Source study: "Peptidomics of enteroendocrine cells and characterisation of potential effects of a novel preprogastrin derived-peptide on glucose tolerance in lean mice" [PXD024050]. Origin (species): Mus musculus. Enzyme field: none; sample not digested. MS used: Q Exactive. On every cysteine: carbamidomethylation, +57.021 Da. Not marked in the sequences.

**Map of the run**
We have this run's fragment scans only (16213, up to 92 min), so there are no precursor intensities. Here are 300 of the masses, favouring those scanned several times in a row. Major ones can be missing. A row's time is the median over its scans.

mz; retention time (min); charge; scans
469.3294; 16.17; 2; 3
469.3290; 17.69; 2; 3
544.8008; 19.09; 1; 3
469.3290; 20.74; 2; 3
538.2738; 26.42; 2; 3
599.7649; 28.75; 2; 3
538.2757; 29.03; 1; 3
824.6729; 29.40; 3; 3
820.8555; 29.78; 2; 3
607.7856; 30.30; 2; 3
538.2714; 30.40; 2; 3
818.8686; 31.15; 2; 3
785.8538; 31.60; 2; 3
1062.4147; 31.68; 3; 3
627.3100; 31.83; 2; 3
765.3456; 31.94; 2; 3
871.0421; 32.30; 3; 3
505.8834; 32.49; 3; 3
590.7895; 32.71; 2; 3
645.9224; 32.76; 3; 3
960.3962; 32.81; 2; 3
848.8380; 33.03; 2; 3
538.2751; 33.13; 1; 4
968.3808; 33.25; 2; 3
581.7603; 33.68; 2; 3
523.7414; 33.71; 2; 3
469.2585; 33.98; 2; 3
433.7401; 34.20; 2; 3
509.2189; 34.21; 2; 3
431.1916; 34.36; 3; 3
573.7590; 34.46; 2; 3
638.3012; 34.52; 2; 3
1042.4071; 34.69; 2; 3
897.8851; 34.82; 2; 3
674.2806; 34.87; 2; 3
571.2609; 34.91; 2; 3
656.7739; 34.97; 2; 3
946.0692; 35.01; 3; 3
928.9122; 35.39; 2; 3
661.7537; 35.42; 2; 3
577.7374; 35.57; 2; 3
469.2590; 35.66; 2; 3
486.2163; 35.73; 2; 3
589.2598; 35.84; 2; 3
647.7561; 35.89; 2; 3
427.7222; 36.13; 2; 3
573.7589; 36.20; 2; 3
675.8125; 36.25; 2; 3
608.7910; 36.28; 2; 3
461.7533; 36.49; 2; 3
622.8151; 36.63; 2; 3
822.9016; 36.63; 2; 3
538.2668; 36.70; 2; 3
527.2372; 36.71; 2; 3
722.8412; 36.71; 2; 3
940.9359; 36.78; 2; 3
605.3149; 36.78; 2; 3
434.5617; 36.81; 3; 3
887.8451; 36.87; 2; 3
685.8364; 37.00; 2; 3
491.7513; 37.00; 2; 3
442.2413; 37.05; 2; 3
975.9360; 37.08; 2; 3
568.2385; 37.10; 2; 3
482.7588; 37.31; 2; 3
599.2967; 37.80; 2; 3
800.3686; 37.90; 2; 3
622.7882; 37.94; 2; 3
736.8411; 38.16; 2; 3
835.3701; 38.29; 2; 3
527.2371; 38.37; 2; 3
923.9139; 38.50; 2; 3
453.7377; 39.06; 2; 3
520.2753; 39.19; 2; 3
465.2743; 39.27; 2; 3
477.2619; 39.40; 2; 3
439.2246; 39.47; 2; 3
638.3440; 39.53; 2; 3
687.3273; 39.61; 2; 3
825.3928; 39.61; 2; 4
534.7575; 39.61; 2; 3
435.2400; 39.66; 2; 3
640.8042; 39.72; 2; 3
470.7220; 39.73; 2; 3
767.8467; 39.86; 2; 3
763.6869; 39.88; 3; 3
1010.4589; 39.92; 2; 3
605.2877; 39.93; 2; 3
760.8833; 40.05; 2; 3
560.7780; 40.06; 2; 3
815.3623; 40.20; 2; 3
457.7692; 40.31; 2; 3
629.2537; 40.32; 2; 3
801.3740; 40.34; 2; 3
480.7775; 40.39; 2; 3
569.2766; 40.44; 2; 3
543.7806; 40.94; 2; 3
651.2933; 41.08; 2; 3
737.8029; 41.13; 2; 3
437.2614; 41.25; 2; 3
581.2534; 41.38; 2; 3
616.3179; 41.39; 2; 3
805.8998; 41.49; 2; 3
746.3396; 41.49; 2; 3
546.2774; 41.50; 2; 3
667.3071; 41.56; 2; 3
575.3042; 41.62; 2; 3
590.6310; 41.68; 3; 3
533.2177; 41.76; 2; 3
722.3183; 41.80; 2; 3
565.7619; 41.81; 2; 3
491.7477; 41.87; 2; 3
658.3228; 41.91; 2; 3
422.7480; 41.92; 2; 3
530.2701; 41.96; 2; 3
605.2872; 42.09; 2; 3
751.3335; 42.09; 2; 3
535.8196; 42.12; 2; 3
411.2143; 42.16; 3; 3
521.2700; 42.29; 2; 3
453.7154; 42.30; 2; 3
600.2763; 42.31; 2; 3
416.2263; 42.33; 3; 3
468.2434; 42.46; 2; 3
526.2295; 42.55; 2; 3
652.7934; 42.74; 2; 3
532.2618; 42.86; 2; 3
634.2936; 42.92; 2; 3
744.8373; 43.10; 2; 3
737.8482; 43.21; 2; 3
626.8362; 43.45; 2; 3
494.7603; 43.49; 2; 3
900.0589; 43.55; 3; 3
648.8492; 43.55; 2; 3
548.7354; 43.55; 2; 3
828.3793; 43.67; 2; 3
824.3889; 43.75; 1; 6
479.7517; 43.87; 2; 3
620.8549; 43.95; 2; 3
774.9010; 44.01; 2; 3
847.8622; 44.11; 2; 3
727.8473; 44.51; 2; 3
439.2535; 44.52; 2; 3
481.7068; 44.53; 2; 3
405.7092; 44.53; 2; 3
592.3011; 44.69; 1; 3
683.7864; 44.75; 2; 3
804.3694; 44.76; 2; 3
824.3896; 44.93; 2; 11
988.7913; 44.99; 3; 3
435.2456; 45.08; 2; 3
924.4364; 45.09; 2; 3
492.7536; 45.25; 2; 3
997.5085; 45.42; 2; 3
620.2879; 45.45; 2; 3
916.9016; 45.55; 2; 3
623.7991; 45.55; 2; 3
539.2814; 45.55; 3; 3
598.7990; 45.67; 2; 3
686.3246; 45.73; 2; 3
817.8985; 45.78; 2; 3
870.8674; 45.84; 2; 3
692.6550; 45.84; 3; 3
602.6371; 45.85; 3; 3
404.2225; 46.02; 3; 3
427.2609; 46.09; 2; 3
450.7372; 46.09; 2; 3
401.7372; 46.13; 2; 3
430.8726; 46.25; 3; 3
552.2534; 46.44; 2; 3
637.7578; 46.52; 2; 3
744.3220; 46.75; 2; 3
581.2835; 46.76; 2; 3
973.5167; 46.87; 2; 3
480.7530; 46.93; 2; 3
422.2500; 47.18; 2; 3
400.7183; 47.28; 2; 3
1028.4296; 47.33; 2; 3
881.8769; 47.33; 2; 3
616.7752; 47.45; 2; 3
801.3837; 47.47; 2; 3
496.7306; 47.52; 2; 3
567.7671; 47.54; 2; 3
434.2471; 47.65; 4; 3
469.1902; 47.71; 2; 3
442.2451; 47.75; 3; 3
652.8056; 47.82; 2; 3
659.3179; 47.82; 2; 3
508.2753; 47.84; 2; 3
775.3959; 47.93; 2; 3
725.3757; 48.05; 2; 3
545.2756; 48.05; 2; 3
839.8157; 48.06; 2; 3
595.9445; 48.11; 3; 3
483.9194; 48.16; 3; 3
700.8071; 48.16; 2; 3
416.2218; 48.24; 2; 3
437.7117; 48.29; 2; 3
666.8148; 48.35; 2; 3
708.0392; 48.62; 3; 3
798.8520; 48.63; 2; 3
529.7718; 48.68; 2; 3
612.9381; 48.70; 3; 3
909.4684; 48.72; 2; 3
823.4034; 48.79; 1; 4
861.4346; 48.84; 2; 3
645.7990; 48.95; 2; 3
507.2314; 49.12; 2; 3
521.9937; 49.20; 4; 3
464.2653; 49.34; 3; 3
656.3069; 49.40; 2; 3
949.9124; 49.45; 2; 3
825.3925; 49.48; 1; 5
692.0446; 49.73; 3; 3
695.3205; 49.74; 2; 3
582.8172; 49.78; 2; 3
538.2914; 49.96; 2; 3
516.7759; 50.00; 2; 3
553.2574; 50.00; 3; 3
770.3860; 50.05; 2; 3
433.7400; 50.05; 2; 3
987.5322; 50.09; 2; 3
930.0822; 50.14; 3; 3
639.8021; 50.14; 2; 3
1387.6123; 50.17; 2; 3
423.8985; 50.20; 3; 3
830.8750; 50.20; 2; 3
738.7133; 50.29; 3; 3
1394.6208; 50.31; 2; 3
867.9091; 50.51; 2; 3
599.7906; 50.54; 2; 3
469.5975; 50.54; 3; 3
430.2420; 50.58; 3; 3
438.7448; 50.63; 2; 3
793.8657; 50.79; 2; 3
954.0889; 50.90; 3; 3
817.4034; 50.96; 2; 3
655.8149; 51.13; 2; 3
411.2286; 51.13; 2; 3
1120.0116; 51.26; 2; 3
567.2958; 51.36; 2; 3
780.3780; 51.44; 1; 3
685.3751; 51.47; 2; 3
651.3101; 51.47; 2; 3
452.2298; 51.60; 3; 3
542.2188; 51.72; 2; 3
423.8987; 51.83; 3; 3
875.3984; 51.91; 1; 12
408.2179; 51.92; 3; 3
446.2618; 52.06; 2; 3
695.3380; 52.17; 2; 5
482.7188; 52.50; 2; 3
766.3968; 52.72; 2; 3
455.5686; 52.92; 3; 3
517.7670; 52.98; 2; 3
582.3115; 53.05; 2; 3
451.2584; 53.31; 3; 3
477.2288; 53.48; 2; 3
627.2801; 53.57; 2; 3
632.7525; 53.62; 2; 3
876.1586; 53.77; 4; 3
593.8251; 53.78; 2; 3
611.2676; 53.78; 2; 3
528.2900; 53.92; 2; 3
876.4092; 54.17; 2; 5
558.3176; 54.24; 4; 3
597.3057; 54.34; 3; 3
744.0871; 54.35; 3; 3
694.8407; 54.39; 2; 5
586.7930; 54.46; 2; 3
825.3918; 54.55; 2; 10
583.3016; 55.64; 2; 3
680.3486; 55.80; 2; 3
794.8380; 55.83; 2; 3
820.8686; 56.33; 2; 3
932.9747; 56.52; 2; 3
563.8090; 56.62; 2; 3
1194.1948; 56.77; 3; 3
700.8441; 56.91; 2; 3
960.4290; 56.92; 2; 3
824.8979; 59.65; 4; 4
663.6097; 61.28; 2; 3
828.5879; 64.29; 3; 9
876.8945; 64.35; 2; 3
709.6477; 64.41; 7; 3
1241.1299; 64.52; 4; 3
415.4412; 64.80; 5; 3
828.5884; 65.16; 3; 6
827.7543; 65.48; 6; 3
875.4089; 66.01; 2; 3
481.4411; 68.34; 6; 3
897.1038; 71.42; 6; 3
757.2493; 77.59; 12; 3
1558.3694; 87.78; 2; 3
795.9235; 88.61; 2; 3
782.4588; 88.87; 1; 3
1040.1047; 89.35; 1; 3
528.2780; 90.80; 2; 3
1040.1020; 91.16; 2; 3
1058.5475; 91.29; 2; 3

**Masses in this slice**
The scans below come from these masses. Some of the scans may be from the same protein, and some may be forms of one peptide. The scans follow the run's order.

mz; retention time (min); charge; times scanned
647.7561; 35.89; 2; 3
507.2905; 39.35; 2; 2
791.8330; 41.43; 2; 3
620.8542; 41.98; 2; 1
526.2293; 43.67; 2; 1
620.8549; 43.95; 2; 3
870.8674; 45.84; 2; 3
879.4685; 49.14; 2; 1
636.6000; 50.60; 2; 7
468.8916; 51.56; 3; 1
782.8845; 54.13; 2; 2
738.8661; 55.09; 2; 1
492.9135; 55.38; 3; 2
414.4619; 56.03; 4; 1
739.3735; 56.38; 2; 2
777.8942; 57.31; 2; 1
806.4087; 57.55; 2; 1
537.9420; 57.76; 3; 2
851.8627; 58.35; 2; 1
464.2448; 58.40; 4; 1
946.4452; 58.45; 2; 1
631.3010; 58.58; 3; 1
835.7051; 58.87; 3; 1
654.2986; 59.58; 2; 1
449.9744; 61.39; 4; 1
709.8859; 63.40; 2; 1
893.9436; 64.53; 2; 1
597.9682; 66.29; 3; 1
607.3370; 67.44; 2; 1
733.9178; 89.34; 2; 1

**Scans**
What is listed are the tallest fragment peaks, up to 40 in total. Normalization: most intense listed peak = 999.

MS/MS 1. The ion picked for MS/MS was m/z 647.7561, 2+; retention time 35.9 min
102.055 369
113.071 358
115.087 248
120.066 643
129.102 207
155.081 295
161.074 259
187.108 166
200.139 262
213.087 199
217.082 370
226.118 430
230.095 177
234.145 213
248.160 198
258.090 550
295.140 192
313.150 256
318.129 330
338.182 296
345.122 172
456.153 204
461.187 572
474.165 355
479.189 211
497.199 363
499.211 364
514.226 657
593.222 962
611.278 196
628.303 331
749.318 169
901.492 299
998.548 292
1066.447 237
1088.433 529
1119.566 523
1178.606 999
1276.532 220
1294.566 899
Leading candidate: GMPGASSNPCSET [uncertain]
From: Carboxypeptidase A1 (Cpa1, Q7TPZ8), if the peptide is right
Peak labels:
y1-H2O 102.06
y1 120.07
a2 161.07
int PGA 226.12
int PGAS 313.15
y3-H2O 318.13
int PCS 345.12
int PCSE 474.17
int PGASSN 514.23
y5 593.22
y11-H2O 1088.43

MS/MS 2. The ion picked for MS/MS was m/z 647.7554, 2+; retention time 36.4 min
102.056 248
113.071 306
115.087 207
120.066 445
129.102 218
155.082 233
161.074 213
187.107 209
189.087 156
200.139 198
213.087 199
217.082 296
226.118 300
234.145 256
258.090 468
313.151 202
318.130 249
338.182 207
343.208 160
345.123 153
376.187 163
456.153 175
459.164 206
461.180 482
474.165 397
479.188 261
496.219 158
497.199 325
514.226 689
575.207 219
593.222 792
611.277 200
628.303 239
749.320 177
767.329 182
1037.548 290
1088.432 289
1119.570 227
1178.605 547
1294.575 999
Leading candidate: GMPGASSNPCSET [uncertain]
From: Carboxypeptidase A1 (Cpa1, Q7TPZ8), if the peptide is right
Peak labels:
y1-H2O 102.06
y1 120.07
a2 161.07
int PGA 226.12
int PGAS 313.15
y3-H2O 318.13
int PCS 345.12
int SNPC 459.16
int PCSE 474.17
int PGASSN 514.23
y5-H2O 575.21
y5 593.22
y11-H2O 1088.43

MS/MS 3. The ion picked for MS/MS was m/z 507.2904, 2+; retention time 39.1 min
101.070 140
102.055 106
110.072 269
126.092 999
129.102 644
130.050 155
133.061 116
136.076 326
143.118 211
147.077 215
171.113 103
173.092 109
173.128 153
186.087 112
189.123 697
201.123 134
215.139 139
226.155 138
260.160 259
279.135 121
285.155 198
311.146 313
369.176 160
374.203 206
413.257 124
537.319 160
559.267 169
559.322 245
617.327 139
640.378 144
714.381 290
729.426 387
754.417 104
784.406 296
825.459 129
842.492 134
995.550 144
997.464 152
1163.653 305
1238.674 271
Leading candidate: NVAKGAVQGGL [probable]; NAVKGAVQGGL [outside chance]
The order of two neighbouring residues is in doubt.
From: Perilipin-4 (Plin4, O88492)
Peak labels (best match):
immonium Q 101.07
y2-H2O 171.11
y2 189.12
b3 285.16
y4 374.20
b7 640.38
y8 729.43
b9 825.46

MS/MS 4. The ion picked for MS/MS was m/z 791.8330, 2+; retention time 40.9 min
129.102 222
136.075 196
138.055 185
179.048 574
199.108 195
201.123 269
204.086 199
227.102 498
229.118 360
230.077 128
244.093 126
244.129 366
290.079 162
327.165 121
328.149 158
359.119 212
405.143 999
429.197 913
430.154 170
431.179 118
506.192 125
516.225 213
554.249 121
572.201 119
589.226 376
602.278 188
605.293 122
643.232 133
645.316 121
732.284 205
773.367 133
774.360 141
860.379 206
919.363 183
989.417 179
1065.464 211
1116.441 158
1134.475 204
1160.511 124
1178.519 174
Leading candidate: IDSDYEKPETPEC [secure]
From: Bifunctional 3'-phosphoadenosine 5'-phosphosulfate synthase 2 (Papss2, O88428)
Peak labels:
immonium Y 136.08
y1 179.05
int TP 199.11
a2 201.12
int PE 227.10
b2 229.12
y2-H2O 290.08
int PET 328.15
y3 405.14
b4 431.18
y4 506.19
y6 732.28
y7 860.38
y8 989.42
y9-H2O 1134.48
b10-H2O 1160.51
b10 1178.52

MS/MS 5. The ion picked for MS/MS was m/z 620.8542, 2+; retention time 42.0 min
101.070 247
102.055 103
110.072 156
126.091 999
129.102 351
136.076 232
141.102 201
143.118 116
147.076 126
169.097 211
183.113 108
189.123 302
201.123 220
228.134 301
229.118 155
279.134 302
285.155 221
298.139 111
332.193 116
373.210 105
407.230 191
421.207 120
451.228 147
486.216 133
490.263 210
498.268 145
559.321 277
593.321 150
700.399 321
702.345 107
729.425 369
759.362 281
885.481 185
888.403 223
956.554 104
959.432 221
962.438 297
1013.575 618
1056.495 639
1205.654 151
Leading candidate: GAVNVAKGAVQGGL [uncertain]
From: Perilipin-4 (Plin4, O88492), if the peptide is right
Peak labels:
a2 101.07
y2 189.12
b3 228.13
y8 729.43
y11 1013.58

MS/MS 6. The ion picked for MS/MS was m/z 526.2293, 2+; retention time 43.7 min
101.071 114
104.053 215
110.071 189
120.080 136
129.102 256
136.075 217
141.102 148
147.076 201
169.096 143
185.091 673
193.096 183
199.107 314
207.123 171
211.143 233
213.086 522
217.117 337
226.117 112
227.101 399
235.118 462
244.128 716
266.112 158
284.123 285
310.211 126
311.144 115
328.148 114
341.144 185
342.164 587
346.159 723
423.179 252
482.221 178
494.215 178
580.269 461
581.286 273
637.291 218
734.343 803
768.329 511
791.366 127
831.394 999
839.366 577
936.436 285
Leading candidate: DPAGMPHPET [secure]
From: Bifunctional 3'-phosphoadenosine 5'-phosphosulfate synthase 2 (Papss2, O88428) (or a close relative)
Peak labels:
immonium M 104.05
immonium H 110.07
a2 185.09
b2 213.09
int PAG 226.12
b3-H2O 266.11
b3 284.12
y3-H2O 328.15
b4 341.14
y3 346.16
int GMPH 423.18
y5 580.27
y7 768.33
y8 839.37

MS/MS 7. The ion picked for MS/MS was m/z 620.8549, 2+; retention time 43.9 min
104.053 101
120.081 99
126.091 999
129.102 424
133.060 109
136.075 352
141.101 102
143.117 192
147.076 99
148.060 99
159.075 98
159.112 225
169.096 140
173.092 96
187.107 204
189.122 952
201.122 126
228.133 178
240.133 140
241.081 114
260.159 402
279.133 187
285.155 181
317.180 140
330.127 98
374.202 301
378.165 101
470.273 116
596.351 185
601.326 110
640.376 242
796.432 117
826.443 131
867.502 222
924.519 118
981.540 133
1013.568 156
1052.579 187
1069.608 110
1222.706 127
Leading candidate: NGLKNLNLNAAV [probable]
From: Ubiquitin carboxyl-terminal hydrolase 16 (Usp16, Q99LG0)
Peak labels:
y2 189.12
y3 260.16
b3 285.16
y4 374.20
int KNLN 470.27
y6 601.33
b6 640.38
b8 867.50
b9 981.54
b10 1052.58

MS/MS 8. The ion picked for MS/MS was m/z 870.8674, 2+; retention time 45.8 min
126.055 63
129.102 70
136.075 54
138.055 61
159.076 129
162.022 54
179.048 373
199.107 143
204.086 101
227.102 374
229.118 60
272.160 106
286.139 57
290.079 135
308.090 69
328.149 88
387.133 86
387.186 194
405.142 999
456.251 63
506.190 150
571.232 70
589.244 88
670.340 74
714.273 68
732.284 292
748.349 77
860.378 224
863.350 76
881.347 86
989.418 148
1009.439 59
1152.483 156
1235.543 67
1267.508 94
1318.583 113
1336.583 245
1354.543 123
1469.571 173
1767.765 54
Against scan 4, the neutral mass is about 158.07 Da heavier. Recurring here: scan 4's y1, y3, y4, y6, y7 and y8. Shifted by that mass: scan 4's b2 to 387.19 (b4 here), b4 to 589.24 (b6 here), b10 to 1336.58 (b12 here).
Leading candidate: TGIDSDYEKPETPEC [secure]
From: Bifunctional 3'-phosphoadenosine 5'-phosphosulfate synthase 2 (Papss2, O88428)
Peak labels:
immonium Y 136.08
b2 159.08
y1 179.05
int TP 199.11
int PE 227.10
int ID 229.12
b3 272.16
int GID 286.14
y2-H2O 290.08
y2 308.09
int PET 328.15
y3-H2O 387.13
b4 387.19
y3 405.14
y4 506.19
b6-H2O 571.23
b6 589.24
y6-H2O 714.27
y6 732.28
y7 860.38
b8 881.35
y8 989.42
b9 1009.44
y9 1152.48
b11 1235.54
y10 1267.51
b12-H2O 1318.58
b12 1336.58
y11 1354.54
y12 1469.57

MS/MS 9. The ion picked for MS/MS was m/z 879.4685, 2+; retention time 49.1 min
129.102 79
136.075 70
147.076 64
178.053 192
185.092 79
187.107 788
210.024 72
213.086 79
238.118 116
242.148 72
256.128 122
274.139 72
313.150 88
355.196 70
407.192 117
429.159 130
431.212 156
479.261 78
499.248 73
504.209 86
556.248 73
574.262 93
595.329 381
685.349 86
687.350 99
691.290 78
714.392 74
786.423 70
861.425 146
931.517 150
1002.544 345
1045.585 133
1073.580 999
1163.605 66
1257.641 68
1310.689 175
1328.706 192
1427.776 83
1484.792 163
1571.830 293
Leading candidate: RAPAAQPPAAAAPSAVGSPA [probable]
From: Coiled-coil-helix-coiled-coil-helix domain-containing protein 2 (Chchd2, Q9D1L0)
Peak labels:
int PS 185.09
y2 187.11
y3-H2O 256.13
y3 274.14
y4-H2O 313.15
int PSAV 355.20
int PPAAAA 479.26
int PSAVGS 499.25
b6 595.33
y8 685.35
b16(2+) 714.39
b18(2+) 786.42
b10 931.52
b11 1002.54
a12 1045.59
b12 1073.58
y14 1163.61
b15-H2O 1310.69
b15 1328.71
b16 1427.78
b17 1484.79
b18 1571.83

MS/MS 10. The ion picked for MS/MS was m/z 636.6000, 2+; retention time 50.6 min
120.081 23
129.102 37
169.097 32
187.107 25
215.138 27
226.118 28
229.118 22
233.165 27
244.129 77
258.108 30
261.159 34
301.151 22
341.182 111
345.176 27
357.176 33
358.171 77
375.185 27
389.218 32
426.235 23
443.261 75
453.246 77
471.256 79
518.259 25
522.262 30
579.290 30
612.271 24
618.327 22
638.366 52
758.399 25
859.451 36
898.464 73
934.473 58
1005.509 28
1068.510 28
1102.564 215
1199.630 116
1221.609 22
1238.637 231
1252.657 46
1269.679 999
Leading candidate: unassigned

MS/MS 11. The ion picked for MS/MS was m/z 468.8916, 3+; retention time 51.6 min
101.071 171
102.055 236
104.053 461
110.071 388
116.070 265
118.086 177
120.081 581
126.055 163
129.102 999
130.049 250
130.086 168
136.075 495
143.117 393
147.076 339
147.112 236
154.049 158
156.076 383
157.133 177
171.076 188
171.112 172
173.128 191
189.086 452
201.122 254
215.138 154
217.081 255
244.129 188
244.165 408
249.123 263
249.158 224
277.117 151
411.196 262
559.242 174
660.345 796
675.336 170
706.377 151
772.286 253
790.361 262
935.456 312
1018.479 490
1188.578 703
Leading candidate: SEGILDDRNEEK [probable]
From: Ezrin (Ezr, P26040)
Peak labels:
immonium E 102.06
y1-H2O 129.10
y1-NH3 130.09
y1 147.11
a2 189.09
b2 217.08
y5 675.34
y6 790.36
y8 1018.48
y10 1188.58

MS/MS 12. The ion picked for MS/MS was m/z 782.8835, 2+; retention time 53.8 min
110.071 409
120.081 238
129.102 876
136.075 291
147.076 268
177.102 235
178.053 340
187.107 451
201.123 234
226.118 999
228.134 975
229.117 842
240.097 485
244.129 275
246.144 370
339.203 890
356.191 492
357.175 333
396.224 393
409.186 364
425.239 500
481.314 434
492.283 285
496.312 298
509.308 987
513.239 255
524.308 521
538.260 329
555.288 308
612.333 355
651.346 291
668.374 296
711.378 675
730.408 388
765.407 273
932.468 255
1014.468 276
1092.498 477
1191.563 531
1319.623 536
Leading candidate: KTNLSSVSDCVQQV [probable]
From: Bifunctional 3'-phosphoadenosine 5'-phosphosulfate synthase 2 (Papss2, O88428)
Peak labels:
y2-H2O 228.13
y2-NH3 229.12
y2 246.14
y3-H2O 356.19
y3-NH3 357.18
b7 730.41
b9 932.47
b10 1092.50
b11 1191.56
b12 1319.62

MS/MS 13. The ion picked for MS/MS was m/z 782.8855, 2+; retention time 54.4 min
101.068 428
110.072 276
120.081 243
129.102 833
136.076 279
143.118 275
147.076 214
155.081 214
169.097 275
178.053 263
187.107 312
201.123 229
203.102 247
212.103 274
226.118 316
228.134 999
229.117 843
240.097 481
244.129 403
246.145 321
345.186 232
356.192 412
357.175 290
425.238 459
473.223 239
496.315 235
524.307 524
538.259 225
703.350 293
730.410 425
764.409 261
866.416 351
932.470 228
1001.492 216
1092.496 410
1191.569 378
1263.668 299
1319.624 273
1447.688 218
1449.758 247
Same precursor as scan 12. Shared peaks include that scan's b7, b9, b10, b11, b12 and y2.
Leading candidate: KTNLSSVSDCVQQV [probable]
From: Bifunctional 3'-phosphoadenosine 5'-phosphosulfate synthase 2 (Papss2, O88428)
Peak labels:
y2-H2O 228.13
y2-NH3 229.12
y2 246.15
y3-H2O 356.19
y3-NH3 357.18
b7 730.41
b9 932.47
b10 1092.50
b11 1191.57
b12 1319.62
b13 1447.69

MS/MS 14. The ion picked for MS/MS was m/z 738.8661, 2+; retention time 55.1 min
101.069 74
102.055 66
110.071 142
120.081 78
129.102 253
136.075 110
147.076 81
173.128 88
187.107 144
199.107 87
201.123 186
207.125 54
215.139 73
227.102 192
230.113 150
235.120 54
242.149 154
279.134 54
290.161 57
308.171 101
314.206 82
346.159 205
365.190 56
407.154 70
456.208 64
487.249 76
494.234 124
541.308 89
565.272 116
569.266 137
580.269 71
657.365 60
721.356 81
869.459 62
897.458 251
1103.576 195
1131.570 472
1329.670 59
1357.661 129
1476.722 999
Leading candidate: IVGRDPAGMPHPET [probable]
From: Bifunctional 3'-phosphoadenosine 5'-phosphosulfate synthase 2 (Papss2, O88428) (or a close relative)
Peak labels:
y1-H2O 102.06
immonium H 110.07
y3 346.16
b5 541.31
y5 580.27
a9 869.46
b9 897.46
a11 1103.58
b11 1131.57
a13 1329.67
b13 1357.66
precursor 1476.72

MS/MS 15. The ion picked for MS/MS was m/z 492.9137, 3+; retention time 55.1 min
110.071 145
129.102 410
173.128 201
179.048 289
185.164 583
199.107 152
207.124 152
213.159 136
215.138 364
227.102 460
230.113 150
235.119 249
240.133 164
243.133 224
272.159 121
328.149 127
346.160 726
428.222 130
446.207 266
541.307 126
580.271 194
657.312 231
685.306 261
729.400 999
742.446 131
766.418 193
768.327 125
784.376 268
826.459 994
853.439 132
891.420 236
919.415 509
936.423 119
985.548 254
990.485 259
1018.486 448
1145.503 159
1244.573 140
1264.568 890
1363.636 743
The same neutral mass as scan 14, in a different charge state and at about the same time. Shared peaks include that scan's b5, y3 and y5.
Leading candidate: IVGRDPAGMPHPET [secure]
From: Bifunctional 3'-phosphoadenosine 5'-phosphosulfate synthase 2 (Papss2, O88428) (or a close relative)
Peak labels:
immonium H 110.07
a2 185.16
b2 213.16
y3-H2O 328.15
y3 346.16
int VGRD 428.22
b5 541.31
y5 580.27
b8 766.42
y7 768.33
y9 936.42
y12 1264.57
y13 1363.64

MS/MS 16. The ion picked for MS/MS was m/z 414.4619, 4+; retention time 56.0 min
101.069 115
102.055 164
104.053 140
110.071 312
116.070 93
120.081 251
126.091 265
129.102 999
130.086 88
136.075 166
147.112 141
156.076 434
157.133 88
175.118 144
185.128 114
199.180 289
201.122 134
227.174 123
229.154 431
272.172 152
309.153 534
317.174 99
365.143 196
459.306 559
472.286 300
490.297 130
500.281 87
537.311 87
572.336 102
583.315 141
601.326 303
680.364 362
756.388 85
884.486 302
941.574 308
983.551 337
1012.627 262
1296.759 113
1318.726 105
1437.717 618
Leading candidate: EAQDDLVKTKEELH [probable]
From: Ezrin (Ezr, P26040)
Peak labels:
a1 102.06
immonium H 110.07
y1 156.08
y6 756.39
y7 884.49
y8 983.55
y12-NH3 1437.72

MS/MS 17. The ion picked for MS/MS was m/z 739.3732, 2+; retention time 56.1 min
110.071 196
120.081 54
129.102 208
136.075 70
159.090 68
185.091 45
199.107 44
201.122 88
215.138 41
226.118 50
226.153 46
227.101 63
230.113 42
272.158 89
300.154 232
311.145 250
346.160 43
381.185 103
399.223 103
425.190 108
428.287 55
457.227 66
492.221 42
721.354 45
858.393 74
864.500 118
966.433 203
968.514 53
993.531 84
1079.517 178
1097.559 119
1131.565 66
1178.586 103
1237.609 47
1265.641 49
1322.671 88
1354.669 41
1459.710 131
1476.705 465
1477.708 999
Leading candidate: [Acetyl]-SGLVLGQRDEPAGH [secure]
From: Kinesin light chain 4 (Klc4, Q9DBS5)
Peak labels:
immonium H 110.07
int PAG 226.12
a3 272.16
b3 300.15
y4 381.19
b4 399.22
y5-H2O 492.22
y9 966.43
b9 968.51
y10 1079.52
b10 1097.56
y11 1178.59
b12 1265.64
b13 1322.67

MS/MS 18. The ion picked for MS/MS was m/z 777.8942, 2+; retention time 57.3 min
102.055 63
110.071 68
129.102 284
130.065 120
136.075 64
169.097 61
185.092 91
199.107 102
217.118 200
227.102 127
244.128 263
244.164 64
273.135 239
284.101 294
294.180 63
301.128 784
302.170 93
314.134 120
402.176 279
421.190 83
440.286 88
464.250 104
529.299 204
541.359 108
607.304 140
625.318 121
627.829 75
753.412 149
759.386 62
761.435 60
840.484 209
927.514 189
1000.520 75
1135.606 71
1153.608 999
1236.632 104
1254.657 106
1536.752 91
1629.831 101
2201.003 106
Leading candidate: NWTPESPTIKPSPT [probable]
From: Thioredoxin-dependent peroxide reductase, mitochondrial (Prdx3, P20108)
Peak labels:
y1-H2O 102.06
int SP 185.09
y2-H2O 199.11
y2 217.12
int PE 227.10
a2 273.14
b2-NH3 284.10
b2 301.13
int PES 314.13
b3 402.18
int PTIK 440.29
y5 529.30
int PESPTI 625.32
y12(2+) 627.83
y8 840.48
y9 927.51
y11-H2O 1135.61
y11 1153.61
y12-H2O 1236.63
y12 1254.66

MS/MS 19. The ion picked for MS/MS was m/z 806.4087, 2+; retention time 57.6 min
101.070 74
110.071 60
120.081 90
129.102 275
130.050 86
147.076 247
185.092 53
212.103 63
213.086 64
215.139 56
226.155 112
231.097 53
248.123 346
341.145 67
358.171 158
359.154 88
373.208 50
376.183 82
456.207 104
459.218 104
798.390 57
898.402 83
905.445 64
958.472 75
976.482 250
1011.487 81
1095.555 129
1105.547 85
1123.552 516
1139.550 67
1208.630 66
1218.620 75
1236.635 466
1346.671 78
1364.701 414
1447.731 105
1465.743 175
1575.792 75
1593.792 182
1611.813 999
Leading candidate: PKPHSEAGTAFIQTQ [secure]
From: Pyruvate kinase PKM (Pkm, P52480)
Peak labels:
immonium Q 101.07
immonium H 110.07
immonium F 120.08
y1-NH3 130.05
y1 147.08
b2 226.16
y2-NH3 231.10
y2 248.12
y3-H2O 358.17
y3-NH3 359.15
y3 376.18
b9 905.45
b10-H2O 958.47
b10 976.48
a11 1095.56
b11-H2O 1105.55
b11 1123.55
b12-H2O 1218.62
b12 1236.64
b13 1364.70
b14-H2O 1447.73
b14 1465.74
precursor 1611.81

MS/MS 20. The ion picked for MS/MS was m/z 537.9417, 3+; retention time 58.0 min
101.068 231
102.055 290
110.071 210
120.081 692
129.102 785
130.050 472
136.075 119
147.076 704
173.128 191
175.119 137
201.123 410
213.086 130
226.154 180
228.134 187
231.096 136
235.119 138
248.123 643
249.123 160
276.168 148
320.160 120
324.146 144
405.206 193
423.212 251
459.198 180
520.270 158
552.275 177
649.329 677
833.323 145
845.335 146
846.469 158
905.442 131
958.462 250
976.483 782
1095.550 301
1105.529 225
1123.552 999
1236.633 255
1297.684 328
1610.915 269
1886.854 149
Same neutral mass as scan 19, in a different charge state and at about the same time. Recurring here: scan 19's b2, b9, b10, b11, b12, y1 and y2.
Leading candidate: PKPHSEAGTAFIQTQ [probable]; KPPHSEAGTAFIQTQ [outside chance]
The order of two neighbouring residues is in doubt.
From: Pyruvate kinase PKM (Pkm, P52480)
Peak labels (best match):
immonium E 102.06
immonium H 110.07
immonium F 120.08
y1-NH3 130.05
y1 147.08
b2 226.15
y2-NH3 231.10
int PH 235.12
y2 248.12
int TAF 320.16
b9 905.44
b10 976.48
a11 1095.55
b11 1123.55
b12 1236.63

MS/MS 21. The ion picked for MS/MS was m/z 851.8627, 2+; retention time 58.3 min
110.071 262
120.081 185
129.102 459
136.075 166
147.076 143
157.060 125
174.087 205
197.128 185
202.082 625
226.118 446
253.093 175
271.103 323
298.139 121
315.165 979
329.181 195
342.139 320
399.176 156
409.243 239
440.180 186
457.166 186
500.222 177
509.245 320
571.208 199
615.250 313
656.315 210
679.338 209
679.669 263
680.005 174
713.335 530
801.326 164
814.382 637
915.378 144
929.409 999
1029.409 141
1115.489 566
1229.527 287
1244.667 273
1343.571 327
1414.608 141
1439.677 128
Leading candidate: NSSANNWDTGFGHPQA [secure]
From: Sorting nexin-9 (Snx9, Q91VH2)
Peak labels:
immonium H 110.07
immonium F 120.08
a2 174.09
b2 202.08
int PQ 226.12
b3-H2O 271.10
y3-NH3 298.14
y3 315.17
b4-H2O 342.14
int GFGH 399.18
b5-NH3 457.17
y5 509.25
b6-NH3 571.21
y6 656.32
y7 713.34
y8 814.38
y9 929.41
y10 1115.49
y11 1229.53
y12 1343.57
y13 1414.61

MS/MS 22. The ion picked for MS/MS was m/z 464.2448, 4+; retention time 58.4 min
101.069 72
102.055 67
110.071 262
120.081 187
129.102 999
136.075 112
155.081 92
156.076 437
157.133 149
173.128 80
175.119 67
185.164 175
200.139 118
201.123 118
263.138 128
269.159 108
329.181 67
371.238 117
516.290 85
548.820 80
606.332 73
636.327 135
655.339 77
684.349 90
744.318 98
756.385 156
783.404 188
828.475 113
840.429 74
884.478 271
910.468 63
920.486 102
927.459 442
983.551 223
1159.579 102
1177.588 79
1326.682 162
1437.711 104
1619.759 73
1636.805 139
Relative to scan 16, this peptide measures about 199.13 Da heavier. The peaks in common include that scan's y1, y6, y7 and y8.
Leading candidate: AKEAQDDLVKTKEELH [secure]
From: Ezrin (Ezr, P26040)
Peak labels:
immonium Q 101.07
immonium E 102.06
immonium H 110.07
y1 156.08
b2 200.14
y2 269.16
b3 329.18
y9(2+) 548.82
y10(2+) 606.33
y5 655.34
y6 756.39
y7 884.48
y8 983.55
y11 1326.68
y12-NH3 1437.71
y14-H2O 1636.81

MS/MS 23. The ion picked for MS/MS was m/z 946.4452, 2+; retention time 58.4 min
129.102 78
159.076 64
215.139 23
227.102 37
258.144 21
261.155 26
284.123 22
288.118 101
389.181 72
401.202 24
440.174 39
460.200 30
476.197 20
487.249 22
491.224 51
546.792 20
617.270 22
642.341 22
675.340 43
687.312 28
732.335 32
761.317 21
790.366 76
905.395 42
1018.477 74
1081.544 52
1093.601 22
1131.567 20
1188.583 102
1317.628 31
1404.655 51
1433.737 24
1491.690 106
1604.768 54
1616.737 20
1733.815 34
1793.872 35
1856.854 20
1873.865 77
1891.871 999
Against scan 11, the neutral mass is about 487.22 Da heavier. The peaks in common include scan 11's y5, y6, y8 and y10.
Leading candidate: SAELSSEGILDDRNEEK [secure]
From: Ezrin (Ezr, P26040)
Peak labels:
y1-H2O 129.10
b2 159.08
y2-H2O 258.14
b3 288.12
b4 401.20
y5 675.34
y6 790.37
y7 905.40
y8 1018.48
y9 1131.57
y10 1188.58
y11 1317.63
y12 1404.66
y13 1491.69
y14 1604.77
b15 1616.74
y15 1733.82

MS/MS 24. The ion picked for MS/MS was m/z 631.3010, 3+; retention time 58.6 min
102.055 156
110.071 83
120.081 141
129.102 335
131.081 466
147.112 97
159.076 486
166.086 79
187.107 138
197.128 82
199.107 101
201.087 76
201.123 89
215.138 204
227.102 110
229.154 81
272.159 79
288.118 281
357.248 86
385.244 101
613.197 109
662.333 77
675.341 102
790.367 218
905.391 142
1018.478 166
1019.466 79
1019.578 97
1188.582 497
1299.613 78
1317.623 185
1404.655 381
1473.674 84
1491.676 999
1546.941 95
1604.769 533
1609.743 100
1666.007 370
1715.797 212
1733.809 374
Same neutral mass as scan 23, in a different charge state and at about the same time. Recurring here: scan 23's y7, y8, y10, y11, y12, y13, y14 and y15.
Leading candidate: SAELSSEGILDDRNEEK [secure]
From: Ezrin (Ezr, P26040)
Peak labels:
immonium E 102.06
y1-H2O 129.10
a2 131.08
y1 147.11
b2 159.08
int AE 201.09
int LS 201.12
b3 288.12
y5 675.34
y6 790.37
y7 905.39
y8 1018.48
y10 1188.58
y11-H2O 1299.61
y11 1317.62
y12 1404.66
y13-H2O 1473.67
y13 1491.68
y14 1604.77
y15-H2O 1715.80
y15 1733.81

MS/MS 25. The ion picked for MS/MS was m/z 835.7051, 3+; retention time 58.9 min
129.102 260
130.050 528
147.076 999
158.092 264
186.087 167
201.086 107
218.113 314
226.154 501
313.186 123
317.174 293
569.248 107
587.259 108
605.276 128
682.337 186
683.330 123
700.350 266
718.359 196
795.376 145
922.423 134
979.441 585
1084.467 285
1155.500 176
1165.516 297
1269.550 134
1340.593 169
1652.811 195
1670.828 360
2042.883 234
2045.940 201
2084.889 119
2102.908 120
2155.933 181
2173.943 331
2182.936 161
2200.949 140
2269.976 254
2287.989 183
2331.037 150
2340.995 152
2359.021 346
Leading candidate: NAPKPGNWDSSDAWGSRTDGTSAQ [probable]
From: Sorting nexin-9 (Snx9, Q91VH2)
Peak labels:
y1-NH3 130.05
y1 147.08
a2 158.09
b2 186.09
y2-NH3 201.09
y2 218.11
int PK 226.15
b11-NH3(2+) 569.25
y9 922.42
y10 979.44
y11 1165.52
b12 1269.55
b13 1340.59
b19 2042.88
b21-H2O 2182.94
b21 2200.95
b22-H2O 2269.98
b22 2287.99
a23 2331.04
b23-H2O 2341.00
b23 2359.02

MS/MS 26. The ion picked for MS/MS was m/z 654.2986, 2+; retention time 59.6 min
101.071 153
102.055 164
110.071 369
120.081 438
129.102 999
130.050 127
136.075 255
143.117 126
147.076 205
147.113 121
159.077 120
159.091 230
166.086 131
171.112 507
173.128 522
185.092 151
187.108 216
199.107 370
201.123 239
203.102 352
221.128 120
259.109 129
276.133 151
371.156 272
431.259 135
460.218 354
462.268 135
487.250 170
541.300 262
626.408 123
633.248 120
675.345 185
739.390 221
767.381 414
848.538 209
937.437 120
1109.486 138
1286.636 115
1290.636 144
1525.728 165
Leading candidate: PTGDFDSKPSWA [probable]
From: Eukaryotic translation initiation factor 3 subunit G (Eif3g, Q9Z1D1)
Peak labels:
immonium F 120.08
immonium W 159.09
a2 171.11
b2 199.11
y2 276.13
b4 371.16
y4 460.22
b6 633.25
y6 675.35
y8 937.44
y10 1109.49

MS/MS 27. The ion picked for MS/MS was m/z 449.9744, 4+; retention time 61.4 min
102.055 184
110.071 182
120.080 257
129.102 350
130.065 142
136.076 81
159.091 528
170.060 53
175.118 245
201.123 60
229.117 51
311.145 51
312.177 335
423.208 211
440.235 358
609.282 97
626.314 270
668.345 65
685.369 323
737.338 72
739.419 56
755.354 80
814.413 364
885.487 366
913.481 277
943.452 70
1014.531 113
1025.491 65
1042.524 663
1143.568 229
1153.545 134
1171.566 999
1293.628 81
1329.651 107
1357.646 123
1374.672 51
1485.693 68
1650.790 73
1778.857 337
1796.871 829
Leading candidate: RRKEDEVEEWQHR [secure]
From: Ezrin (Ezr, P26040)
Peak labels:
immonium E 102.06
immonium H 110.07
immonium W 159.09
y1 175.12
int EV-CO 201.12
int EV 229.12
y2 312.18
y3-NH3 423.21
y3 440.24
y4-NH3 609.28
y4 626.31
b5-NH3 668.35
b5 685.37
y5-H2O 737.34
y5 755.35
b6 814.41
a7 885.49
b7 913.48
a8 1014.53
b8-NH3 1025.49
b8 1042.52
a9 1143.57
b9-H2O 1153.55
b9 1171.57
a10 1329.65
b10 1357.65
b11 1485.69
precursor 1796.87

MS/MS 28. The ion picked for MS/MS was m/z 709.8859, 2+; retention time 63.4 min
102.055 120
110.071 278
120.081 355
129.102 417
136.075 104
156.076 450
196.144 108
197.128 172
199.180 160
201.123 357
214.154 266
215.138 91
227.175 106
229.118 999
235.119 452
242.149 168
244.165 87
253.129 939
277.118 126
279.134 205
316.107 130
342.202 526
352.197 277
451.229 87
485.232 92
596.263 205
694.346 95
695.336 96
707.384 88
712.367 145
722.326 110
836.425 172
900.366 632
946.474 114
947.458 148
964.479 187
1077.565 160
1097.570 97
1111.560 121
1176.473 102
Leading candidate: VELLQEQNIVPH [secure]
From: Bifunctional 3'-phosphoadenosine 5'-phosphosulfate synthase 2 (Papss2, O88428)
Peak labels:
immonium E 102.06
immonium H 110.07
y1 156.08
int VP 197.13
int LL-CO 199.18
a2 201.12
int LQ-CO 214.15
int LL 227.18
b2 229.12
y2-H2O 235.12
int LQ 242.15
y2 253.13
b3 342.20
y3 352.20
int EQNI 485.23
y6 707.38
y7 836.43
y8-H2O 946.47
y8-NH3 947.46
y8 964.48
y9 1077.57

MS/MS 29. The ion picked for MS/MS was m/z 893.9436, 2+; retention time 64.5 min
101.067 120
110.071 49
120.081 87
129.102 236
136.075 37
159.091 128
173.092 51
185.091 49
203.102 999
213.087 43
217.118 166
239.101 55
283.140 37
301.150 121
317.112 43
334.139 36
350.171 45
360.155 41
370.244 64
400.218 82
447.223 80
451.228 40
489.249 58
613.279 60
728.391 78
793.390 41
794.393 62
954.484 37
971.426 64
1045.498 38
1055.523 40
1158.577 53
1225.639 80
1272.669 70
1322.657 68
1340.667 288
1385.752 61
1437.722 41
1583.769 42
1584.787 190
Leading candidate: KLQPSSSPETGLDPFPS [secure]
From: Ataxin-2-like protein (Atxn2l, Q7TQH0)
Peak labels:
immonium F 120.08
y2-H2O 185.09
y2 203.10
int DP 213.09
y3 350.17
int DPF 360.16
b3 370.24
y4 447.22
int PETGLD 613.28
b7 728.39
b9 954.48
b12 1225.64
b13-H2O 1322.66
b13 1340.67
b14 1437.72
b15 1584.79

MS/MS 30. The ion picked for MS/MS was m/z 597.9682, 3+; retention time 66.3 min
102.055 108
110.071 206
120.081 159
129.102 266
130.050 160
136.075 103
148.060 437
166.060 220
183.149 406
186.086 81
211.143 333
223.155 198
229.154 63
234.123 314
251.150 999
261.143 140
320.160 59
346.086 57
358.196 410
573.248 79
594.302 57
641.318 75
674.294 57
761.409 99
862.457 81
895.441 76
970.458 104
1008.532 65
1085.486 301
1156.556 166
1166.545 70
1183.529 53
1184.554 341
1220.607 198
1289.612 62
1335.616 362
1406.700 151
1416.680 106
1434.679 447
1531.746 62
Leading candidate: LHPLGGWTKDDDVPLE [secure]
From: Bifunctional 3'-phosphoadenosine 5'-phosphosulfate synthase 2 (Papss2, O88428)
Peak labels:
immonium E 102.06
immonium H 110.07
y1-H2O 130.05
y1 148.06
int PL-CO 183.15
int PL 211.14
a2 223.16
b2 251.15
y2 261.14
int DDD 346.09
y3 358.20
b7 761.41
b8 862.46
b11 1220.61
b12 1335.62
a13 1406.70
b13-H2O 1416.68
b13 1434.68
b14 1531.75

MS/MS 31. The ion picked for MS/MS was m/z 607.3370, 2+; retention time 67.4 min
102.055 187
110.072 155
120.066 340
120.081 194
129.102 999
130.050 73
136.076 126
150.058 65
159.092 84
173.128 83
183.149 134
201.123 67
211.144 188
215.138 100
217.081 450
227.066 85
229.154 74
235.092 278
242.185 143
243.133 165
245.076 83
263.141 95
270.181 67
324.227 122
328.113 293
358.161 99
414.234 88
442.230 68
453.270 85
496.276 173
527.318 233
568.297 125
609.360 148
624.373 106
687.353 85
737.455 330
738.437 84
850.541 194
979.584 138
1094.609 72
Leading candidate: IKLGDPLLEDT [secure]
From: 4-trimethylaminobutyraldehyde dehydrogenase (Aldh9a1, Q9JLJ2)
Peak labels:
y1-H2O 102.06
y1 120.07
y2-H2O 217.08
y2 235.09
b2 242.19
int PLL 324.23
int LED 358.16
int KLGD 414.23
int PLLE 453.27
b5 527.32
int PLLED 568.30
b6 624.37
y6 687.35
b7 737.46
b8 850.54
b9 979.58
b10 1094.61

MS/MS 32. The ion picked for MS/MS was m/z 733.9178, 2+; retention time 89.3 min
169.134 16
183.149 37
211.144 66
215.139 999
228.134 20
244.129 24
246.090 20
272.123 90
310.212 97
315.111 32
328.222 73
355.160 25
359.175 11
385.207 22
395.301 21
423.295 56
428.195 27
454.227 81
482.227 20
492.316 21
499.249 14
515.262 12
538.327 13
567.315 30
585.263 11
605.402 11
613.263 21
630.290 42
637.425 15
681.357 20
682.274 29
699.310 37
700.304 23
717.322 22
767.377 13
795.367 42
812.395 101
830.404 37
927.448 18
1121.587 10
Leading candidate: DGVINMSIPIVLPV [secure]
From: Bifunctional 3'-phosphoadenosine 5'-phosphosulfate synthase 2 (Papss2, O88428)
Peak labels:
int IP-CO 183.15
int IP 211.14
y2 215.14
int IN 228.13
a3 244.13
int NM 246.09
b3 272.12
y3-H2O 310.21
y3 328.22
int INM 359.18
b4 385.21
int IPIV 423.30
b5-NH3 482.23
b5 499.25
b6-NH3 613.26
b6 630.29
y6 637.43
b7-H2O 699.31
b7 717.32
b8-H2O 812.40
b8 830.40

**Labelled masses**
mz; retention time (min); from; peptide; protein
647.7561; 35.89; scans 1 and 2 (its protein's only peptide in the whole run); GMPGASSNPCSET (uncertain); Cpa1, if the peptide is right (rests on one peptide)
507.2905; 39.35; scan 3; NVAKGAVQGGL; Plin4
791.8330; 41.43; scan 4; IDSDYEKPETPEC; Papss2
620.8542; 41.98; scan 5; GAVNVAKGAVQGGL (uncertain); Plin4, if the peptide is right
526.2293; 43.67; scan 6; DPAGMPHPET; Papss2 (or a close relative)
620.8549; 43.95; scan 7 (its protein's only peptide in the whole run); NGLKNLNLNAAV; Usp16 (rests on one peptide)
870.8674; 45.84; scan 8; TGIDSDYEKPETPEC; Papss2
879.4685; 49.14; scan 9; RAPAAQPPAAAAPSAVGSPA; Chchd2
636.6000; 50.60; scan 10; unassigned; -
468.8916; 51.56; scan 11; SEGILDDRNEEK; Ezr
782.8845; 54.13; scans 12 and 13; KTNLSSVSDCVQQV; Papss2
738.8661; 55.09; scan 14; IVGRDPAGMPHPET; Papss2 (or a close relative)
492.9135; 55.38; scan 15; IVGRDPAGMPHPET; Papss2 (or a close relative)
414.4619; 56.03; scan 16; EAQDDLVKTKEELH; Ezr
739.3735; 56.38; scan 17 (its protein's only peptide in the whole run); [Acetyl]-SGLVLGQRDEPAGH; Klc4 (rests on one peptide)
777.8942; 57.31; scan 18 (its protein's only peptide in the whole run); NWTPESPTIKPSPT; Prdx3 (rests on one peptide)
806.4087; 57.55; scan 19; PKPHSEAGTAFIQTQ; Pkm
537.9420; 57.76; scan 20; PKPHSEAGTAFIQTQ; Pkm
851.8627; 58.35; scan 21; NSSANNWDTGFGHPQA; Snx9
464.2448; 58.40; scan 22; AKEAQDDLVKTKEELH; Ezr
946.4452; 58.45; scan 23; SAELSSEGILDDRNEEK; Ezr
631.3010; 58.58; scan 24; SAELSSEGILDDRNEEK; Ezr
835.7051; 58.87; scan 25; NAPKPGNWDSSDAWGSRTDGTSAQ; Snx9
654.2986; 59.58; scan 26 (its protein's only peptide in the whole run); PTGDFDSKPSWA; Eif3g (rests on one peptide)
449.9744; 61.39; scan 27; RRKEDEVEEWQHR; Ezr
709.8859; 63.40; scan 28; VELLQEQNIVPH; Papss2
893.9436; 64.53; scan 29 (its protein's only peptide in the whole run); KLQPSSSPETGLDPFPS; Atxn2l (rests on one peptide)
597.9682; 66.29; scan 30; LHPLGGWTKDDDVPLE; Papss2
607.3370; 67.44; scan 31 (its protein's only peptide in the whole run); IKLGDPLLEDT; Aldh9a1 (rests on one peptide)
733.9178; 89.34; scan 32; DGVINMSIPIVLPV; Papss2

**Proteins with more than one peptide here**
- Scans 4, 6, 8, 12, 13, 14, 15, 28, 30 and 32: 8 peptides of Bifunctional 3'-phosphoadenosine 5'-phosphosulfate synthase 2 (Papss2, O88428). These scans cover residues 177-191, 194-219, 295-308, 447-462 and 515-528 of its 621 residues. 2 of the peptides could also come from a close relative.
- Scans 11, 16, 22, 23, 24 and 27: 5 peptides of Ezrin (Ezr, P26040). These scans cover residues 436-464 and 500-516 of its 586 residues.
- Scans 21 and 25: 2 peptides of Sorting nexin-9 (Snx9, Q91VH2). These scans cover residues 112-135 and 137-152 of its 595 residues.